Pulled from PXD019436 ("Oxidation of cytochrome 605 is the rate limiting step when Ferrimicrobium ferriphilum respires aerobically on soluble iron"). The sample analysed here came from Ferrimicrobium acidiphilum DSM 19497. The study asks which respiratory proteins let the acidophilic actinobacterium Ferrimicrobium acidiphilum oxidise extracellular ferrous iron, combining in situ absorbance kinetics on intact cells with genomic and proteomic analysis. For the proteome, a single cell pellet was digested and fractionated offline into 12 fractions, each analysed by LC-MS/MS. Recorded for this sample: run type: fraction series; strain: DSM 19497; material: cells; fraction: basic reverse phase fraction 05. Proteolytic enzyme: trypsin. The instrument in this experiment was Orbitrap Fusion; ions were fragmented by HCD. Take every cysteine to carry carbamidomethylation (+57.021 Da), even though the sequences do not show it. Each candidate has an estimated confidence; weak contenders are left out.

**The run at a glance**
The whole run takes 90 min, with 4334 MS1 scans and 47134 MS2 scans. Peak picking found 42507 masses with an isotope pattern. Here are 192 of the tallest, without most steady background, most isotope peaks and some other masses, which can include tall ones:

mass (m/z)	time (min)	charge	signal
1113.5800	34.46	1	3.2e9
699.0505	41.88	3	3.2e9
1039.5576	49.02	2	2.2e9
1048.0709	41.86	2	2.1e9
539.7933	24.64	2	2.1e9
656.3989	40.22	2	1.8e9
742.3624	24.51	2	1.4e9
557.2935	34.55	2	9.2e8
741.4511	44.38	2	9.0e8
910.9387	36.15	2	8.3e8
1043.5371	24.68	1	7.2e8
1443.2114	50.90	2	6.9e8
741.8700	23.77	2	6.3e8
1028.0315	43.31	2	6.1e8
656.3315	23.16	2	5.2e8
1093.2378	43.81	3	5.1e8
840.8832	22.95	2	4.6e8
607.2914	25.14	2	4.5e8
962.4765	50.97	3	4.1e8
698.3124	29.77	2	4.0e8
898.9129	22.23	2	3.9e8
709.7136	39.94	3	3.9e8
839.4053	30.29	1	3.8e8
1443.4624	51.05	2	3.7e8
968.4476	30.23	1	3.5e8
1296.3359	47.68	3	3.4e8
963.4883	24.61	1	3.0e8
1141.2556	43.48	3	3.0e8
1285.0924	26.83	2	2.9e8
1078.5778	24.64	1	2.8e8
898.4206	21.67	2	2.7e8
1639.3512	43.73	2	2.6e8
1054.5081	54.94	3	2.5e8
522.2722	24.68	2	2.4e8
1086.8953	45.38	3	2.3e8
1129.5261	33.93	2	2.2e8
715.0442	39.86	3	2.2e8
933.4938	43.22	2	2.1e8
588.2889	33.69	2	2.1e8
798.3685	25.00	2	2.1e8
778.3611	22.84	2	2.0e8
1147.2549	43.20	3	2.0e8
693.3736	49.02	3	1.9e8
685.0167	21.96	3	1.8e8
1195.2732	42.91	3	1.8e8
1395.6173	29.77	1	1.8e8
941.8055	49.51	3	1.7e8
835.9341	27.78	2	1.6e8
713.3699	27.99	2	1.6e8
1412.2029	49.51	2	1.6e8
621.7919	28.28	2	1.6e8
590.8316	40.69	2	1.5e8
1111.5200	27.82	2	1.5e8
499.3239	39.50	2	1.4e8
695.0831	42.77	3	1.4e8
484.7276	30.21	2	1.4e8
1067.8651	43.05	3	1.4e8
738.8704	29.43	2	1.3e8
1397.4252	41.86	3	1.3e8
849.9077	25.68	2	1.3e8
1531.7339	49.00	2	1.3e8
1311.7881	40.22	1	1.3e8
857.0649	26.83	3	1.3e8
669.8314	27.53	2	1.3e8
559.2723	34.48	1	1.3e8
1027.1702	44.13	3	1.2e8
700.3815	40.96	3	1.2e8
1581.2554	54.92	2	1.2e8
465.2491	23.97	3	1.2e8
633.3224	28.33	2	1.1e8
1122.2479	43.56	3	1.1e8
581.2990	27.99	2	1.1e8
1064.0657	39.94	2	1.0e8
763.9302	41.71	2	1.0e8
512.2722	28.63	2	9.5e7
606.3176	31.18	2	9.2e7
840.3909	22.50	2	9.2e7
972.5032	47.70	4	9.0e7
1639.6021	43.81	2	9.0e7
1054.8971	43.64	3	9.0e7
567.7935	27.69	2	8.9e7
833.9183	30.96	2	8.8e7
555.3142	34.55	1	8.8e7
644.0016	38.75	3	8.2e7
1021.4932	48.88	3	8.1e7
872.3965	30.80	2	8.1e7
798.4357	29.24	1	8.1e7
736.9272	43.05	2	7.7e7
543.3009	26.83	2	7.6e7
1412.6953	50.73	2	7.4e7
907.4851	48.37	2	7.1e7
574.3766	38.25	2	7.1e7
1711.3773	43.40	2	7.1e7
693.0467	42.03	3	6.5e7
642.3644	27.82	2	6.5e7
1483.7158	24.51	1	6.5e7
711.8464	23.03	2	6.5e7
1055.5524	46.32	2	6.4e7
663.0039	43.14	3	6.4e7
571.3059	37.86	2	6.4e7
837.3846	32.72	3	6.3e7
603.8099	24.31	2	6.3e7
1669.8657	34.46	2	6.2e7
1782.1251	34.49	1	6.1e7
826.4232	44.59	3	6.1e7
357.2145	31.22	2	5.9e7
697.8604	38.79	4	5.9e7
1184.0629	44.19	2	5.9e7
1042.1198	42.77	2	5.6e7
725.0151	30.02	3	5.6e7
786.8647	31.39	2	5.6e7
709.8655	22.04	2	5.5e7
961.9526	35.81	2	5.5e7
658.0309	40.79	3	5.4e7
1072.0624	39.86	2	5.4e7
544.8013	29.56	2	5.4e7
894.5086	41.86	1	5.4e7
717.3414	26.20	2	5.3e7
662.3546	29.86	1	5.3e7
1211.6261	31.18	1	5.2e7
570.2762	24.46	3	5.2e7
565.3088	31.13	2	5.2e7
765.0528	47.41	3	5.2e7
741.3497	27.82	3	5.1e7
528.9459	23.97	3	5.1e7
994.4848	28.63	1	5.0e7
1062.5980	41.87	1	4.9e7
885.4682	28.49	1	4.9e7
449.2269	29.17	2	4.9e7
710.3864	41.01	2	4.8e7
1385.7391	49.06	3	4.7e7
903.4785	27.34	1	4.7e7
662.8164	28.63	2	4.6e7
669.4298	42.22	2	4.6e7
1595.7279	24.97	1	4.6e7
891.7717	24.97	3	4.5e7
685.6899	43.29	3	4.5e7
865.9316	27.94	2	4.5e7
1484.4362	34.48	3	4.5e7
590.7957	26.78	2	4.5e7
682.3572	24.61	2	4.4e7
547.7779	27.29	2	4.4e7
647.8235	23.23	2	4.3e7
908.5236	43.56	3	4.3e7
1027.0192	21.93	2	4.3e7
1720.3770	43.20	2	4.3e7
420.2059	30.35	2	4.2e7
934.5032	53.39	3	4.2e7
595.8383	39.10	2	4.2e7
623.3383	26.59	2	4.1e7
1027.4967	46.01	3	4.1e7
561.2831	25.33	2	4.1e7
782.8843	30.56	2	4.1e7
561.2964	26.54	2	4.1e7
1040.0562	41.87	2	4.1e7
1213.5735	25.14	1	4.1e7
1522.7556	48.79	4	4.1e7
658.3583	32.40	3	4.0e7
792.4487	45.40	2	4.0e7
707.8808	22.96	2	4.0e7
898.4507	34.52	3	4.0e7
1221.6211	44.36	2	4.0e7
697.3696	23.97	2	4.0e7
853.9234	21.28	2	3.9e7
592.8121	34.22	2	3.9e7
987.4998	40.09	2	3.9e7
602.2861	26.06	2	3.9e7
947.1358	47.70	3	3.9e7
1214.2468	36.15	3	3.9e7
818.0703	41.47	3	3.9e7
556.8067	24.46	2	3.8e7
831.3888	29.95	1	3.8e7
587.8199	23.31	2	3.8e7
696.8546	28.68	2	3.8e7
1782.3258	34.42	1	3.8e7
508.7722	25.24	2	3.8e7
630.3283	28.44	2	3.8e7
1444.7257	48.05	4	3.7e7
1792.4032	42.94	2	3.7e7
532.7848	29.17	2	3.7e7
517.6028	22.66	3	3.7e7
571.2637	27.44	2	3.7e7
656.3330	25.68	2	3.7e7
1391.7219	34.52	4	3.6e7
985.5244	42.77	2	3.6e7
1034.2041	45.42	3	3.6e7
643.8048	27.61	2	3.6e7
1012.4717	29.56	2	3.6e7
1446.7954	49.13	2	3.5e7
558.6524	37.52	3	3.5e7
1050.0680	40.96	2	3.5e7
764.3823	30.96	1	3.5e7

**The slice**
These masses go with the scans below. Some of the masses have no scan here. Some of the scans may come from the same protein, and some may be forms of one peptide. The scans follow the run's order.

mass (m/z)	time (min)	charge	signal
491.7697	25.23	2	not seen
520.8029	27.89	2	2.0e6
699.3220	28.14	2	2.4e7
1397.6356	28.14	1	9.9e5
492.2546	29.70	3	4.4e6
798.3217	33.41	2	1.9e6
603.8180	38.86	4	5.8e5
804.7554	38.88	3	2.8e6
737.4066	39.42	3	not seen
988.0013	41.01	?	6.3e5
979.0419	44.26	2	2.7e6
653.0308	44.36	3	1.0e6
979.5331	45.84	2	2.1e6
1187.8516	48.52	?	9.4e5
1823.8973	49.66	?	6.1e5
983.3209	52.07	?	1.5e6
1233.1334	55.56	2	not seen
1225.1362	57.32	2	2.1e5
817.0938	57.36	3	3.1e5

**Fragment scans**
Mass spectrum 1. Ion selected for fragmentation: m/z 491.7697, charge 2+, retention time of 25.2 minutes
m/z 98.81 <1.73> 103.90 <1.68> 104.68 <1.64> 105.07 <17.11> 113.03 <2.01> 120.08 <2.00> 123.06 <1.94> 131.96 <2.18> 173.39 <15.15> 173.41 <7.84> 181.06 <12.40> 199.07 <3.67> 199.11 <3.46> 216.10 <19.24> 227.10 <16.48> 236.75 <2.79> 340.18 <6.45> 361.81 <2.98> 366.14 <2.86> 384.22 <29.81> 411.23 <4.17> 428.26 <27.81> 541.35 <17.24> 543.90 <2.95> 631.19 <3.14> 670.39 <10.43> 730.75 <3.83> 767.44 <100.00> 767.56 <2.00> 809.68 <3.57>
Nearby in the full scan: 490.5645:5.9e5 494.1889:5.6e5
Matched peaks: 428.26 = y4 | 541.35 = y5 | 670.39 = y6 | 767.44 = y7 | 384.22 = y7^2 | 216.10 = b2 | 411.23 = y4-17 | 199.07 = b2-17 | 199.11 = internal PE-28 | 227.10 = internal PE | 340.18 = internal PEI
Candidates, best first:
  SQPEIPGVR (firm, 99%)
Protein: Vegetative protein 296 (sufC2, A0A0D8FY49)

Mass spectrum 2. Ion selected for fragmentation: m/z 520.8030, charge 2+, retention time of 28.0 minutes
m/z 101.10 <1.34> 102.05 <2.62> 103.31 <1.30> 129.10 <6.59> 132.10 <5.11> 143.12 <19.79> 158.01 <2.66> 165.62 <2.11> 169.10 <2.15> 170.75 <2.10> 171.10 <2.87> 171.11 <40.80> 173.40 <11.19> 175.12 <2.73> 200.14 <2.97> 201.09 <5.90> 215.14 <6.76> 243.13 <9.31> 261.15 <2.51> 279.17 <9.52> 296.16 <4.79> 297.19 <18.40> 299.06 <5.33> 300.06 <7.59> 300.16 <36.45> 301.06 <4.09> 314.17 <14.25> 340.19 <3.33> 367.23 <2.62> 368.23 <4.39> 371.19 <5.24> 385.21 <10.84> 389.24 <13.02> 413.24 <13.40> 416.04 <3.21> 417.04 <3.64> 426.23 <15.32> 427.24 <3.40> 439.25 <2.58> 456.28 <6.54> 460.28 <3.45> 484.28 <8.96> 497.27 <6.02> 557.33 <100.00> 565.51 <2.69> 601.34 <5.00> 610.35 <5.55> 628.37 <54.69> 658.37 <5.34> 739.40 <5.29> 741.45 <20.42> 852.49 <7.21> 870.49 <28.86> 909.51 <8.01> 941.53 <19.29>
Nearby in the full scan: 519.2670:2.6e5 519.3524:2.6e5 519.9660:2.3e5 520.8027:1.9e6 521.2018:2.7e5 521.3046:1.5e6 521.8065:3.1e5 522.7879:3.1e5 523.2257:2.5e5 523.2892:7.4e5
Matched peaks: 132.10 = y1 | 261.15 = y2 | 389.24 = y3 | 460.28 = y4 | 557.33 = y5 | 279.17 = y5^2 | 628.37 = y6 | 741.45 = y7 | 870.49 = y8 | 941.53 = y9 | 171.11 = b2 | 300.16 = b3 | 413.24 = b4 | 484.28 = b5 | 909.51 = b9 | 243.13 = y2-18 | 610.35 = y6-18 | 852.49 = y8-18 | 143.12 = a2 | 456.28 = a5 | 169.10 = internal AP | 200.14 = internal AK | 201.09 = internal AE | 296.16 = internal AEL-18 | 297.19 = internal PAK | 314.17 = internal AEL | 368.23 = internal APAK | 385.21 = internal AELA | 426.23 = internal PAKE | 102.05 = immonium E
Candidates, best first:
  VAELAPAKEL (firm, 99%)
Protein: Glutathione import ATP-binding protein GsiA (gsiA2, A0A0D8FYC1)

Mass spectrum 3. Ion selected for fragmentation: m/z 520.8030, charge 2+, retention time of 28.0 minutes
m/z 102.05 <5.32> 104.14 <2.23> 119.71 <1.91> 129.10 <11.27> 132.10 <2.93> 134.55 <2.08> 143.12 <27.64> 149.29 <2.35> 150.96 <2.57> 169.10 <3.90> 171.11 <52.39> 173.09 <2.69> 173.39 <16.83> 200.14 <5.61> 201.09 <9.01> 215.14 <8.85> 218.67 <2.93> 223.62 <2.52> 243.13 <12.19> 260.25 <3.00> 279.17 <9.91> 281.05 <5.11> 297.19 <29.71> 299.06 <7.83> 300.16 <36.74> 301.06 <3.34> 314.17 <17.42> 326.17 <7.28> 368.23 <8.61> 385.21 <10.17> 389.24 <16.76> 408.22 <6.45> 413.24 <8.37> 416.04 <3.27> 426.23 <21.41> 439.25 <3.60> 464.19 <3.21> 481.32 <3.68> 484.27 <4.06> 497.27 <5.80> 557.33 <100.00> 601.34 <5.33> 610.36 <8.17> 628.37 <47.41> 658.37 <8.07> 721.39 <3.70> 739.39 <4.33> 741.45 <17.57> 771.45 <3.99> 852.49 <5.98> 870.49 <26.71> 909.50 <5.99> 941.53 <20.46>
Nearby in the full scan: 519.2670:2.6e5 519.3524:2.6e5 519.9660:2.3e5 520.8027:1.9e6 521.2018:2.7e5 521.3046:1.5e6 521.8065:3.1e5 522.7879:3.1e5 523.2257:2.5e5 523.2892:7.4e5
The same precursor as scan 2 and at about the same time. Recurring here: scan 2's y1, y3, y5, y5^2, y6, y7, y8 and y9.
Matched peaks: 132.10 = y1 | 389.24 = y3 | 557.33 = y5 | 279.17 = y5^2 | 628.37 = y6 | 741.45 = y7 | 870.49 = y8 | 941.53 = y9 | 171.11 = b2 | 300.16 = b3 | 413.24 = b4 | 909.50 = b9 | 243.13 = y2-18 | 610.36 = y6-18 | 852.49 = y8-18 | 143.12 = a2 | 169.10 = internal AP | 173.09 = internal AE-28 | 200.14 = internal AK | 201.09 = internal AE | 297.19 = internal PAK | 314.17 = internal AEL | 368.23 = internal APAK | 385.21 = internal AELA | 426.23 = internal PAKE | 102.05 = immonium E
Candidates, best first:
  VAELAPAKEL (firm, 99%)
Protein: Glutathione import ATP-binding protein GsiA (gsiA2, A0A0D8FYC1)

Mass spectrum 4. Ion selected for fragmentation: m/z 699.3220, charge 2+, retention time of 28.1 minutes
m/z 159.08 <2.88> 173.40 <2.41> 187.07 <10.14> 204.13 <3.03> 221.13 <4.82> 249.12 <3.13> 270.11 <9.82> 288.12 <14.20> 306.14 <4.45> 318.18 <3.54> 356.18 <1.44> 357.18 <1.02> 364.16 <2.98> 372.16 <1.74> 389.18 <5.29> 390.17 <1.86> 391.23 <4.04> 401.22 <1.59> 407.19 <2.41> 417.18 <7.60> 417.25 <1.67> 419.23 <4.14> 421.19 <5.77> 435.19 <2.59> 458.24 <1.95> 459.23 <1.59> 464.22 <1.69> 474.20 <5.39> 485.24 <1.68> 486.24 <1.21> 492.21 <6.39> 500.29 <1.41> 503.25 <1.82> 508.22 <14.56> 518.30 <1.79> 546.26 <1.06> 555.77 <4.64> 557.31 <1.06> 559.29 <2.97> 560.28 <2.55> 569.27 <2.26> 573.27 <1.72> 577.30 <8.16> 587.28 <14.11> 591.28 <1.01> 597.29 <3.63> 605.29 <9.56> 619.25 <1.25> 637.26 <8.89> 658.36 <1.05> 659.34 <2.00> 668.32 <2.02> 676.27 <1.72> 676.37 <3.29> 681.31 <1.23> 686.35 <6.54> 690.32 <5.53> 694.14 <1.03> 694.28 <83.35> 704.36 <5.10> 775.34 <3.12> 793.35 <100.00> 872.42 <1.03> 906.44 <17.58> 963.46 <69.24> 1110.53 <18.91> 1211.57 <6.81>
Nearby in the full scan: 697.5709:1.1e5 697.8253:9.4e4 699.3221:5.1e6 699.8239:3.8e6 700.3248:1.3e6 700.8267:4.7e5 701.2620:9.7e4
Matched peaks: 204.13 = y2 | 364.16 = y3 | 421.19 = y4 | 508.22 = y5 | 637.26 = y6 | 694.28 = y7 | 793.35 = y8 | 906.44 = y9 | 963.46 = y10 | 1110.53 = y11 | 555.77 = y11^2 | 1211.57 = y12 | 187.07 = b2 | 288.12 = b3 | 435.19 = b4 | 492.21 = b5 | 605.29 = b6 | 704.36 = b7 | 619.25 = y6-18 | 676.27 = y7-18 | 775.34 = y8-18 | 597.29 = y12-18^2 | 270.11 = b3-18 | 417.18 = b4-18 | 474.20 = b5-18 | 587.28 = b6-18 | 686.35 = b7-18 | 872.42 = b9-18 | 159.08 = a2 | 407.19 = a4 | 464.22 = a5 | 577.30 = a6 | 676.37 = a7 | 690.32 = precursor-18^2 | 221.13 = internal TF-28 | 249.12 = internal TF | 306.14 = internal TFG | 318.18 = internal FGI | 417.25 = internal FGIV | 419.23 = internal TFGI
Candidates, best first:
  GETFGIVGESGCGK (firm, 99%)
Protein: Glutathione import ATP-binding protein GsiA (gsiA2, A0A0D8FYC1)

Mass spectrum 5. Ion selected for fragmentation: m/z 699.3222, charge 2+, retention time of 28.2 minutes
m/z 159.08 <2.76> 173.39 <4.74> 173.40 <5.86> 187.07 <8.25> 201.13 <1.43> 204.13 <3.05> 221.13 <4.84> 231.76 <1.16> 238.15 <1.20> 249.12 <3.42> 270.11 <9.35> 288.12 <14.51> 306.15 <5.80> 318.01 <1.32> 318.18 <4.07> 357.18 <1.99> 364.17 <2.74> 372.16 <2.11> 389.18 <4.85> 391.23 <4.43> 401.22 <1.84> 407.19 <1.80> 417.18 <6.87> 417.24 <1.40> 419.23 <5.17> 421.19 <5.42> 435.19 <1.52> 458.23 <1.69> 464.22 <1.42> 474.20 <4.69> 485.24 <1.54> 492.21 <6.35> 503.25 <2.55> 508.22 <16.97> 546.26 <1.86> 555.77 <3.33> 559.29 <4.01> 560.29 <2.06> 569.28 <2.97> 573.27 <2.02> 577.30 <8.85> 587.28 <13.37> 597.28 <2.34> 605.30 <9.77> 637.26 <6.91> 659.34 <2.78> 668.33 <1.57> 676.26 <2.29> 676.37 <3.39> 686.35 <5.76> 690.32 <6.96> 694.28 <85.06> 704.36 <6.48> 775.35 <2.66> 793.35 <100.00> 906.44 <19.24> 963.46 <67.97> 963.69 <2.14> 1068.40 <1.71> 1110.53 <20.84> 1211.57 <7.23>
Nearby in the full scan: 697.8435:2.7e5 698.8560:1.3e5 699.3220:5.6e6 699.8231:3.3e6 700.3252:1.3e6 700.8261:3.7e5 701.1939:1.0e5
Same precursor as scan 4 and at about the same time. Recurring here: scan 4's y6, y7, y8, y9, y10, y11, y11^2 and y12.
Matched peaks: 204.13 = y2 | 364.17 = y3 | 421.19 = y4 | 508.22 = y5 | 637.26 = y6 | 694.28 = y7 | 793.35 = y8 | 906.44 = y9 | 963.46 = y10 | 1110.53 = y11 | 555.77 = y11^2 | 1211.57 = y12 | 187.07 = b2 | 288.12 = b3 | 435.19 = b4 | 492.21 = b5 | 605.30 = b6 | 704.36 = b7 | 597.28 = y12-18^2 | 270.11 = b3-18 | 417.18 = b4-18 | 474.20 = b5-18 | 587.28 = b6-18 | 686.35 = b7-18 | 159.08 = a2 | 407.19 = a4 | 464.22 = a5 | 577.30 = a6 | 676.37 = a7 | 690.32 = precursor-18^2 | 221.13 = internal TF-28 | 249.12 = internal TF | 306.15 = internal TFG | 318.18 = internal FGI | 419.23 = internal TFGI
Candidates, best first:
  GETFGIVGESGCGK (firm, 99%)
Protein: Glutathione import ATP-binding protein GsiA (gsiA2, A0A0D8FYC1)

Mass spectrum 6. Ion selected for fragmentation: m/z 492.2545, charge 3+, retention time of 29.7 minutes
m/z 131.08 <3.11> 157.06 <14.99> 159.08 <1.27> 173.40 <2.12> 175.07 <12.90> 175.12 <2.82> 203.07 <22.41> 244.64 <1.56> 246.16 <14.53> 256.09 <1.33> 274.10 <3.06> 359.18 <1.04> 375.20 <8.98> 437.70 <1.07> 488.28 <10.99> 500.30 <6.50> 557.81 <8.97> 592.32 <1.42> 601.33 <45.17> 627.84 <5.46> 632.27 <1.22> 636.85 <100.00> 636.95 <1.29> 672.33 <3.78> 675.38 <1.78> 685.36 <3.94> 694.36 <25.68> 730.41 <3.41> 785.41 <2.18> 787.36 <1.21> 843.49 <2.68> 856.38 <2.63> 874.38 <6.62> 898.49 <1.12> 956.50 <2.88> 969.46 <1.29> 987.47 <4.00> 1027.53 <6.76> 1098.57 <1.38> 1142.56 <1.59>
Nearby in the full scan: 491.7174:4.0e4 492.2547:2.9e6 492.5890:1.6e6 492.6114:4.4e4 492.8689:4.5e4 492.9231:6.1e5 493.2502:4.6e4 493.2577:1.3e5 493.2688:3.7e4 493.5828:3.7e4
Matched peaks: 175.12 = y1 | 246.16 = y2 | 375.20 = y3 | 488.28 = y4 | 244.64 = y4^2 | 730.41 = y6 | 843.49 = y7 | 500.30 = y8^2 | 557.81 = y9^2 | 601.33 = y10^2 | 636.85 = y11^2 | 694.36 = y12^2 | 203.07 = b2 | 274.10 = b3 | 632.27 = b6 | 874.38 = b8 | 437.70 = b8^2 | 987.47 = b9 | 592.32 = y10-18^2 | 627.84 = y11-18^2 | 685.36 = y12-18^2 | 256.09 = b3-18 | 856.38 = b8-18 | 969.46 = b9-18 | 175.07 = a2 | 131.08 = internal AS-28 | 159.08 = internal AS
Candidates, best first:
  SDASDRLELLEAR (firm, 99%)
Protein: Peptide chain release factor 2 (prfB, A0A0D8FUY5)

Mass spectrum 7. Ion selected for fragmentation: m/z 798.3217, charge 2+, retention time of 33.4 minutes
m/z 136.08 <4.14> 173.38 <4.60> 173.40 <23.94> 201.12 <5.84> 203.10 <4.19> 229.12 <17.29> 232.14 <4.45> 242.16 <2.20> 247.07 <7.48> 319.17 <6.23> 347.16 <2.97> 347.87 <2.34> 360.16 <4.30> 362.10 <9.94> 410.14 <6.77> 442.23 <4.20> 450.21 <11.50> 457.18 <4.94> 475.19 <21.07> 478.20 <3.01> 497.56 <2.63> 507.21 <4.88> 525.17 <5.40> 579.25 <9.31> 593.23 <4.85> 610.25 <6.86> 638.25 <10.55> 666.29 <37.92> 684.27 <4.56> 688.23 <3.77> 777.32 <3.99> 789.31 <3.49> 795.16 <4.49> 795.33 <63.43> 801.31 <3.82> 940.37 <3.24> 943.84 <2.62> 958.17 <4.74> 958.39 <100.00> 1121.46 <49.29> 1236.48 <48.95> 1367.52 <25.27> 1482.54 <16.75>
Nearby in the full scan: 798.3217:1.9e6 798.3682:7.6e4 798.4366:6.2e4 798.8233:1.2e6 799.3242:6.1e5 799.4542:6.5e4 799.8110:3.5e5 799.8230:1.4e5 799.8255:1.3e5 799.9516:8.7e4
Matched peaks: 232.14 = y2 | 319.17 = y3 | 450.21 = y4 | 579.25 = y5 | 666.29 = y6 | 795.33 = y7 | 958.39 = y8 | 1121.46 = y9 | 1236.48 = y10 | 1367.52 = y11 | 684.27 = y11^2 | 1482.54 = y12 | 229.12 = b2 | 360.16 = b3 | 475.19 = b4 | 638.25 = b5 | 801.31 = b6 | 777.32 = y7-18 | 457.18 = b4-18 | 201.12 = a2 | 610.25 = a5 | 789.31 = precursor-18^2 | 247.07 = internal DM | 362.10 = internal DMD | 410.14 = internal MDY | 136.08 = immonium Y
Candidates, best first:
  LDMDYYESEMSGR (firm, 99%)
Protein: Putative multidrug export ATP-binding/permease protein (FEAC_01620, A0A0D8FY70)

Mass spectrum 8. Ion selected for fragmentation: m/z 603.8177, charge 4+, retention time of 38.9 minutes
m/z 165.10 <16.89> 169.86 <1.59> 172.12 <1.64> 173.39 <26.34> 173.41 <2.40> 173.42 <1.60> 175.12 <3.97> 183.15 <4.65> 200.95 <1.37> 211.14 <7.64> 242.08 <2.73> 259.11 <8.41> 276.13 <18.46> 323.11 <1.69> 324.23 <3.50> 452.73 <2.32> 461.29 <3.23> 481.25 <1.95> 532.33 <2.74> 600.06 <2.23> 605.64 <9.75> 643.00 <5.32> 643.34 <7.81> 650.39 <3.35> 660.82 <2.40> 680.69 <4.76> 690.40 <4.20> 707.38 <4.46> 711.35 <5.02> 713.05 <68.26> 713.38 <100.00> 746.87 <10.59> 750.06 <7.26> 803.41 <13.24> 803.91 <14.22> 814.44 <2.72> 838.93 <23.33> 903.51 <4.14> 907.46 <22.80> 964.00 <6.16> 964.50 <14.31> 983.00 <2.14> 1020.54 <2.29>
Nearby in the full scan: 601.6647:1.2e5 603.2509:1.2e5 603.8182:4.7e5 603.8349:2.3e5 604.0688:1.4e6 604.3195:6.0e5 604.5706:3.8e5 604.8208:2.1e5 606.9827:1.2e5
Matched peaks: 175.12 = y1 | 452.73 = y7^2 | 660.82 = y11^2 | 711.35 = y12^2 | 746.87 = y13^2 | 803.41 = y14^2 | 838.93 = y15^2 | 907.46 = y16^2 | 964.00 = y17^2 | 643.00 = y17^3 | 1020.54 = y18^2 | 680.69 = y18^3 | 713.05 = y19^3 | 276.13 = b2 | 259.11 = b2-17 | 903.51 = b8-17 | 803.91 = b15-17^2 | 183.15 = internal PL-28 | 211.14 = internal PL | 324.23 = internal PLI | 461.29 = internal PLIH | 532.33 = internal PLIHA | 643.34 = y17^3 isotope | 713.38 = y19^3 isotope
Candidates, best first:
  FQPLIHALATLSSEDRETLDR (firm, 99%)
Protein: MarR family protein (FEAC_01710, A0A0D8FYL0)

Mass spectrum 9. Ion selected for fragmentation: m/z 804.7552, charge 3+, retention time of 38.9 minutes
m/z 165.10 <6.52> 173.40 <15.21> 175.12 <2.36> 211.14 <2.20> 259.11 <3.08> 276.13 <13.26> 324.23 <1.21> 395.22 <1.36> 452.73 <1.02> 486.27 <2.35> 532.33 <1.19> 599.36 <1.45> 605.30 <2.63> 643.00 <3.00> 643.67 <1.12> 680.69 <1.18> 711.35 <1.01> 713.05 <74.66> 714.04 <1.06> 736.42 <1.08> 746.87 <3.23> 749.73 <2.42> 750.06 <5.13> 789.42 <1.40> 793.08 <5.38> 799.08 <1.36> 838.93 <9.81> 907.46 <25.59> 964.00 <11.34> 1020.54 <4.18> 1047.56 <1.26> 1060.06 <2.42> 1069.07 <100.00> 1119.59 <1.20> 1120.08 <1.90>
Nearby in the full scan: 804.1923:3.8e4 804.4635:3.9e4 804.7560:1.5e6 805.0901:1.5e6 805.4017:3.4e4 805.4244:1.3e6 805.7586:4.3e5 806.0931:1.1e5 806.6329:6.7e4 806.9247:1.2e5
Same neutral mass as scan 8, in a different charge state and at about the same time. Shared peaks include scan 8's y12^2, y13^2, y15^2, y16^2, y17^2, y18^2, y18^3 and y19^3.
Matched peaks: 175.12 = y1 | 789.42 = y6 | 395.22 = y6^2 | 452.73 = y7^2 | 711.35 = y12^2 | 746.87 = y13^2 | 838.93 = y15^2 | 907.46 = y16^2 | 964.00 = y17^2 | 1020.54 = y18^2 | 680.69 = y18^3 | 1069.07 = y19^2 | 713.05 = y19^3 | 276.13 = b2 | 486.27 = b4 | 599.36 = b5 | 736.42 = b6 | 1060.06 = y19-18^2 | 259.11 = b2-17 | 799.08 = precursor-17^3 | 211.14 = internal PL | 324.23 = internal PLI | 532.33 = internal PLIHA
Candidates, best first:
  FQPLIHALATLSSEDRETLDR (firm, 99%)
Protein: MarR family protein (FEAC_01710, A0A0D8FYL0)

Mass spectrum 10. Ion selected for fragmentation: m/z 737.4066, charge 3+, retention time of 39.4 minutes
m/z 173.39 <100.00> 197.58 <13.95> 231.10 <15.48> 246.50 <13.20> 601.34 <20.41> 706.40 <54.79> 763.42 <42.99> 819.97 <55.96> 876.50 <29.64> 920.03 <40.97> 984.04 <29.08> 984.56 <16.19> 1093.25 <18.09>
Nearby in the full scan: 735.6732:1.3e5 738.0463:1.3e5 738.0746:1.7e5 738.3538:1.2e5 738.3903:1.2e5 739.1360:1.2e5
Matched peaks: 706.40 = y13^2 | 876.50 = y16^2 | 231.10 = b2
Candidates, best first:
  ETLDRLAHLLSSKLVETLDG (tentative, 60%)
  none of these (tentative, 40%)
Protein: MarR family protein (FEAC_01710, A0A0D8FYL0), if the peptide is right

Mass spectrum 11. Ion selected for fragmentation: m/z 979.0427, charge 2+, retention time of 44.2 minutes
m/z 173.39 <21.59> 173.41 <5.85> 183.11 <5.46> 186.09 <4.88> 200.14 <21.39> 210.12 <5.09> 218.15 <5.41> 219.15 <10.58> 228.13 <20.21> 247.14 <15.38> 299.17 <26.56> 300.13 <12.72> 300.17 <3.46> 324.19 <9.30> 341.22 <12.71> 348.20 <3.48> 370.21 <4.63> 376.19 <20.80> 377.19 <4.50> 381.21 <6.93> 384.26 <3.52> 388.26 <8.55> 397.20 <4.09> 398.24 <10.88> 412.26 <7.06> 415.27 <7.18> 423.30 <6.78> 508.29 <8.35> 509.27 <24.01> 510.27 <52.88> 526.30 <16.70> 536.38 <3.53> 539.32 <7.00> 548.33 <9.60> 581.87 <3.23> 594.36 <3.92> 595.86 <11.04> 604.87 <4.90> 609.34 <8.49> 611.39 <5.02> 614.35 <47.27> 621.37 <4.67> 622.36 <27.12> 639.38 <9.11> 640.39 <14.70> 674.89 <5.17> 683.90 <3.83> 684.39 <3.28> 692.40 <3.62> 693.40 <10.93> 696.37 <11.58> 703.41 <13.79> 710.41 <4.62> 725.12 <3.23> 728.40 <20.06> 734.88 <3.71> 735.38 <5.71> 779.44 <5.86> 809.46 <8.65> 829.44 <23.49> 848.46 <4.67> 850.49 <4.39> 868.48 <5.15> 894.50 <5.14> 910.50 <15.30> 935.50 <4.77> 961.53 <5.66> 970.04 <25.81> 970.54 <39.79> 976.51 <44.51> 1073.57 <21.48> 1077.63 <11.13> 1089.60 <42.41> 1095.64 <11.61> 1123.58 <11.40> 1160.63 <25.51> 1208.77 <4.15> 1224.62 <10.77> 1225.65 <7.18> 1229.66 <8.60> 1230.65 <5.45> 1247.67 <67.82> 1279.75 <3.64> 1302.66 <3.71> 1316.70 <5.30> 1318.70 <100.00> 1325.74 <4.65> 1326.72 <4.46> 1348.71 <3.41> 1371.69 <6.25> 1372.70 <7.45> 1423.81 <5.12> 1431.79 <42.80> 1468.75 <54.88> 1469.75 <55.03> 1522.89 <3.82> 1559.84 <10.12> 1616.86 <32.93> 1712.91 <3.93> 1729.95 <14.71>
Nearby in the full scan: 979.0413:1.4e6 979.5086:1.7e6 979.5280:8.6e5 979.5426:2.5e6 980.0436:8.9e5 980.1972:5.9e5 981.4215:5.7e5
Matched peaks: 218.15 = y2 | 388.26 = y4 | 614.35 = y6 | 728.40 = y7 | 829.44 = y8 | 976.51 = y9 | 1089.60 = y10 | 1160.63 = y11 | 1247.67 = y12 | 1318.70 = y13 | 1431.79 = y14 | 1559.84 = y15 | 1616.86 = y16 | 1729.95 = y17 | 228.13 = b2 | 341.22 = b3 | 398.24 = b4 | 526.30 = b5 | 639.38 = b6 | 868.48 = b9 | 1230.65 = y12-17 | 1712.91 = y17-17 | 210.12 = b2-18 | 324.19 = b3-17 | 381.21 = b4-17 | 508.29 = b5-18 | 509.27 = b5-17 | 621.37 = b6-18 | 622.36 = b6-17 | 693.40 = b7-17 | 779.44 = b8-18 | 850.49 = b9-18 | 1325.74 = b13-18 | 1326.72 = b13-17 | 200.14 = a2 | 611.39 = a6 | 970.04 = precursor-18^2 | 970.54 = precursor-17^2 | 186.09 = internal GQ | 299.17 = internal LGQ | 370.21 = internal GQIA | 412.26 = internal LGQI
Candidates, best first:
  QVLGQIASALFTNPEGLAK (firm, 99%)
Protein: Flagellar hook protein FlgE (flgE, A0A0D8FTH9)

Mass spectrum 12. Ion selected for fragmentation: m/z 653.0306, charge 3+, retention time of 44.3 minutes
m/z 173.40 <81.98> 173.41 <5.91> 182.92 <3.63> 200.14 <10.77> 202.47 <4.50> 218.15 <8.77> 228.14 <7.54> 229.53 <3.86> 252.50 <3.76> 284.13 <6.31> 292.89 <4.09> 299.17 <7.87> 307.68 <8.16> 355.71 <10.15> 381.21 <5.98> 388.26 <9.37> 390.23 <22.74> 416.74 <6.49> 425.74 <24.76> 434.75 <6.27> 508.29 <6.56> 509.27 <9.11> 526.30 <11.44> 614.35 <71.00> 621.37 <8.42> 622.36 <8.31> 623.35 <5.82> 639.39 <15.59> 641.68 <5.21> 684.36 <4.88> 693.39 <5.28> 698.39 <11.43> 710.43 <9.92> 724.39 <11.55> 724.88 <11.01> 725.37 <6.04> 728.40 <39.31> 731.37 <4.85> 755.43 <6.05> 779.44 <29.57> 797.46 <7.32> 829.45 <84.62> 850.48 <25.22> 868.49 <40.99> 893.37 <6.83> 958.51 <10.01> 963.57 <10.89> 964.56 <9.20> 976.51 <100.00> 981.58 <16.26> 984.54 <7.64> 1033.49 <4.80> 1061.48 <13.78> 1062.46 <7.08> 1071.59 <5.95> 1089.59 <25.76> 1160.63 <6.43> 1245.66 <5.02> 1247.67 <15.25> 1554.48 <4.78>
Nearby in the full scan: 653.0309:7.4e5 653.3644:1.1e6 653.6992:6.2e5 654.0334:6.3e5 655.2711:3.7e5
The same neutral mass as scan 11, at another charge and at about the same time. Recurring here: scan 11's y4, y6, y7, y8, y9, y10, y11 and y12.
Matched peaks: 218.15 = y2 | 388.26 = y4 | 614.35 = y6 | 307.68 = y6^2 | 728.40 = y7 | 829.45 = y8 | 976.51 = y9 | 1089.59 = y10 | 1160.63 = y11 | 1247.67 = y12 | 228.14 = b2 | 526.30 = b5 | 639.39 = b6 | 710.43 = b7 | 797.46 = b8 | 868.49 = b9 | 981.58 = b10 | 299.17 = y6-17^2 | 958.51 = y9-18 | 1071.59 = y10-18 | 381.21 = b4-17 | 508.29 = b5-18 | 509.27 = b5-17 | 621.37 = b6-18 | 622.36 = b6-17 | 693.39 = b7-17 | 779.44 = b8-18 | 850.48 = b9-18 | 963.57 = b10-18 | 964.56 = b10-17 | 200.14 = a2 | 284.13 = internal PEG
Candidates, best first:
  QVLGQIASALFTNPEGLAK (firm, 99%)
Protein: Flagellar hook protein FlgE (flgE, A0A0D8FTH9)

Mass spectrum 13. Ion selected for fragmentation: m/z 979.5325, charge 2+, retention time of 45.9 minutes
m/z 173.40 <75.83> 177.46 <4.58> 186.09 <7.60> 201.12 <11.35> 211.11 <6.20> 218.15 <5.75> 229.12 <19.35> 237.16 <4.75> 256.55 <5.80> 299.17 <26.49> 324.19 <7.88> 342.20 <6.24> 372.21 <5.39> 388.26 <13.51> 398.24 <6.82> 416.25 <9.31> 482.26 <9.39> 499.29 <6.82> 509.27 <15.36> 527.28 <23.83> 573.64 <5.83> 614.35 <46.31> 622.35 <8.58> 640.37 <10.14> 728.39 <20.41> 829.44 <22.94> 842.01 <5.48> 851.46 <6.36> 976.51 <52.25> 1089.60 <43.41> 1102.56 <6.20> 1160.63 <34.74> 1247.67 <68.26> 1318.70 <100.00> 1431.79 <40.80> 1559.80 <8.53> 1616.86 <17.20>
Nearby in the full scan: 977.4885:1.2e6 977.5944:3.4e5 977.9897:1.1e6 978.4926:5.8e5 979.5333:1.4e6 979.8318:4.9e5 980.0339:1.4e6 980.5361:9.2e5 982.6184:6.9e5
Relative to scan 11, this peptide measures about 0.98 Da heavier. Recurring here: that scan's y8, y9, y10, y11, y12, y13, y14 and y16. Shifted by that mass: scan 11's b2 to 229.12, b3 to 342.20, b5 to 527.28, b6 to 640.37.
Matched peaks: 218.15 = y2 | 388.26 = y4 | 614.35 = y6 | 728.39 = y7 | 829.44 = y8 | 976.51 = y9 | 1089.60 = y10 | 1160.63 = y11 | 1247.67 = y12 | 1318.70 = y13 | 1431.79 = y14 | 1616.86 = y16 | 229.12 = b2 | 342.20 = b3 | 527.28 = b5 | 640.37 = b6 | 499.29 = y5-18 | 211.11 = b2-18 | 324.19 = b3-18 | 509.27 = b5-18 | 622.35 = b6-18 | 851.46 = b9-18 | 201.12 = a2 | 186.09 = internal GQ | 299.17 = internal LGQ | 398.24 = internal VLGQ
Candidates, best first:
  Q(deam)VLGQIASALFTNPEGLAK (firm, 99%)
Protein: Flagellar hook protein FlgE (flgE, A0A0D8FTH9)

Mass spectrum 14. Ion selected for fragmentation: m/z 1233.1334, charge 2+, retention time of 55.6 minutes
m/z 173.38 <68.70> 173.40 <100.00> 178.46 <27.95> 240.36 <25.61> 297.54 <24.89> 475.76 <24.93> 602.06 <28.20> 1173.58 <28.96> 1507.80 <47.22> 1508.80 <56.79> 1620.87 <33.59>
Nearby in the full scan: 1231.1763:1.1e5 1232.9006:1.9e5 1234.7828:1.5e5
Matched peaks: 1507.80 = y13 | 1620.87 = y14 | 1173.58 = b11 | 1508.80 = y13 isotope
Candidates, best first:
  M(ox)LAGIDDLLSQLDDVSFSQLLR (tentative, 60%)
  none of these (tentative, 40%)
Protein: 50S ribosomal protein L29 (FEAC_23590, A0A0D8FRI3), if the peptide is right

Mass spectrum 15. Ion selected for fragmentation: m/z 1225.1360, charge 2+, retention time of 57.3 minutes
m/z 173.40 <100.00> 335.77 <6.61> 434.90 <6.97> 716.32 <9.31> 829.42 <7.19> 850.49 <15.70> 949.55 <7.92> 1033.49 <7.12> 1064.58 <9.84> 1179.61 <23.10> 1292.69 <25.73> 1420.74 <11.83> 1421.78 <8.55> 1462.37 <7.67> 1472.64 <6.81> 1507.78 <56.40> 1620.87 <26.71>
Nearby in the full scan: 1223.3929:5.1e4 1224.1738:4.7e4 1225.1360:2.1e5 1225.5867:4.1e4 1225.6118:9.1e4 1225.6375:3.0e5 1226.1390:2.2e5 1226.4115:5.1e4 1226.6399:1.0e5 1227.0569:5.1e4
Matched peaks: 850.49 = y7 | 949.55 = y8 | 1064.58 = y9 | 1179.61 = y10 | 1292.69 = y11 | 1420.74 = y12 | 1507.78 = y13 | 1620.87 = y14 | 716.32 = b7 | 829.42 = b8
Candidates, best first:
  MLAGIDDLLSQLDDVSFSQLLR (good, 90%)
Protein: 50S ribosomal protein L29 (FEAC_23590, A0A0D8FRI3)

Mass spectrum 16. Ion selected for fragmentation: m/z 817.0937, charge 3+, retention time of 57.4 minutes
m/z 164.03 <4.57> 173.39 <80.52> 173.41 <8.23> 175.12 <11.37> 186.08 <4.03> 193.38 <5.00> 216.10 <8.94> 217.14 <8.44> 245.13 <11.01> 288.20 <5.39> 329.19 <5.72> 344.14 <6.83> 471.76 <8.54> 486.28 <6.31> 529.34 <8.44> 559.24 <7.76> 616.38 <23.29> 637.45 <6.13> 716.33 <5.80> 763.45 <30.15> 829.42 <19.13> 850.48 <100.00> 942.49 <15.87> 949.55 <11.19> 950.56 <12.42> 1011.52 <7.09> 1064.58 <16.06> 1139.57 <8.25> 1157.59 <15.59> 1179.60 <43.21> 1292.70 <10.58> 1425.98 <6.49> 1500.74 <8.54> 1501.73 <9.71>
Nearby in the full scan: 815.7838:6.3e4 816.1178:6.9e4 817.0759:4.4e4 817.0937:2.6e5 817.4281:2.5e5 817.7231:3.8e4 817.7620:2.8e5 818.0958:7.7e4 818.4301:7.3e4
Same neutral mass as scan 15, at another charge and at about the same time. Shared peaks include scan 15's b7, b8, y7, y8, y9, y10 and y11.
Matched peaks: 175.12 = y1 | 288.20 = y2 | 529.34 = y4 | 616.38 = y5 | 763.45 = y6 | 850.48 = y7 | 949.55 = y8 | 1064.58 = y9 | 1179.60 = y10 | 1292.70 = y11 | 245.13 = b2 | 486.28 = b5 | 716.33 = b7 | 829.42 = b8 | 942.49 = b9 | 1157.59 = b11 | 1500.74 = b14 | 1011.52 = b10-18 | 1139.57 = b11-18 | 217.14 = a2 | 216.10 = internal SQ | 329.19 = internal LSQ | 344.14 = internal IDD
Candidates, best first:
  MLAGIDDLLSQLDDVSFSQLLR (firm, 99%)
Protein: 50S ribosomal protein L29 (FEAC_23590, A0A0D8FRI3)

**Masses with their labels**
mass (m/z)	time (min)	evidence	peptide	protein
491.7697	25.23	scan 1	SQPEIPGVR	sufC2
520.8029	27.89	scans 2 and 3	VAELAPAKEL	gsiA2
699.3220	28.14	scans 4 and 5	GETFGIVGESGCGK	gsiA2
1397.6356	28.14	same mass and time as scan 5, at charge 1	GETFGIVGESGCGK	gsiA2
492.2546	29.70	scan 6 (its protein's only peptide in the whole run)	SDASDRLELLEAR	prfB (rests on one peptide)
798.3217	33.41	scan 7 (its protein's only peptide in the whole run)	LDMDYYESEMSGR	Putative multidrug export ATP-binding/permease protein (A0A0D8FY70) (rests on one peptide)
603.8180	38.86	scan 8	FQPLIHALATLSSEDRETLDR	MarR family protein (A0A0D8FYL0)
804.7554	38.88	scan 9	FQPLIHALATLSSEDRETLDR	MarR family protein (A0A0D8FYL0)
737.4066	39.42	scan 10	ETLDRLAHLLSSKLVETLDG (uncertain)	MarR family protein (A0A0D8FYL0), if the peptide is right
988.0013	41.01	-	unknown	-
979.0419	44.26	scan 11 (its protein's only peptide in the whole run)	QVLGQIASALFTNPEGLAK	flgE (rests on one peptide)
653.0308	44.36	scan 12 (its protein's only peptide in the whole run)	QVLGQIASALFTNPEGLAK	flgE (rests on one peptide)
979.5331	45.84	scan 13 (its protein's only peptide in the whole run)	Q(deam)VLGQIASALFTNPEGLAK	flgE (rests on one peptide)
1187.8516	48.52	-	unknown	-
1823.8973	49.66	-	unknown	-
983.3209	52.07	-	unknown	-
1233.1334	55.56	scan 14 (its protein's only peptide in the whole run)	M(ox)LAGIDDLLSQLDDVSFSQLLR (uncertain)	50S ribosomal protein L29 (A0A0D8FRI3), if the peptide is right (rests on one peptide)
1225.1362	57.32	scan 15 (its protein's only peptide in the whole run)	MLAGIDDLLSQLDDVSFSQLLR	50S ribosomal protein L29 (A0A0D8FRI3) (rests on one peptide)
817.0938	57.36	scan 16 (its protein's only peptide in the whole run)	MLAGIDDLLSQLDDVSFSQLLR	50S ribosomal protein L29 (A0A0D8FRI3) (rests on one peptide)

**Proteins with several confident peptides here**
- Scans 2, 3, 4 and 5: 2 peptides of Glutathione import ATP-binding protein GsiA (gsiA2, A0A0D8FYC1). These scans cover residues 232-241 and 384-397 of its 679 residues.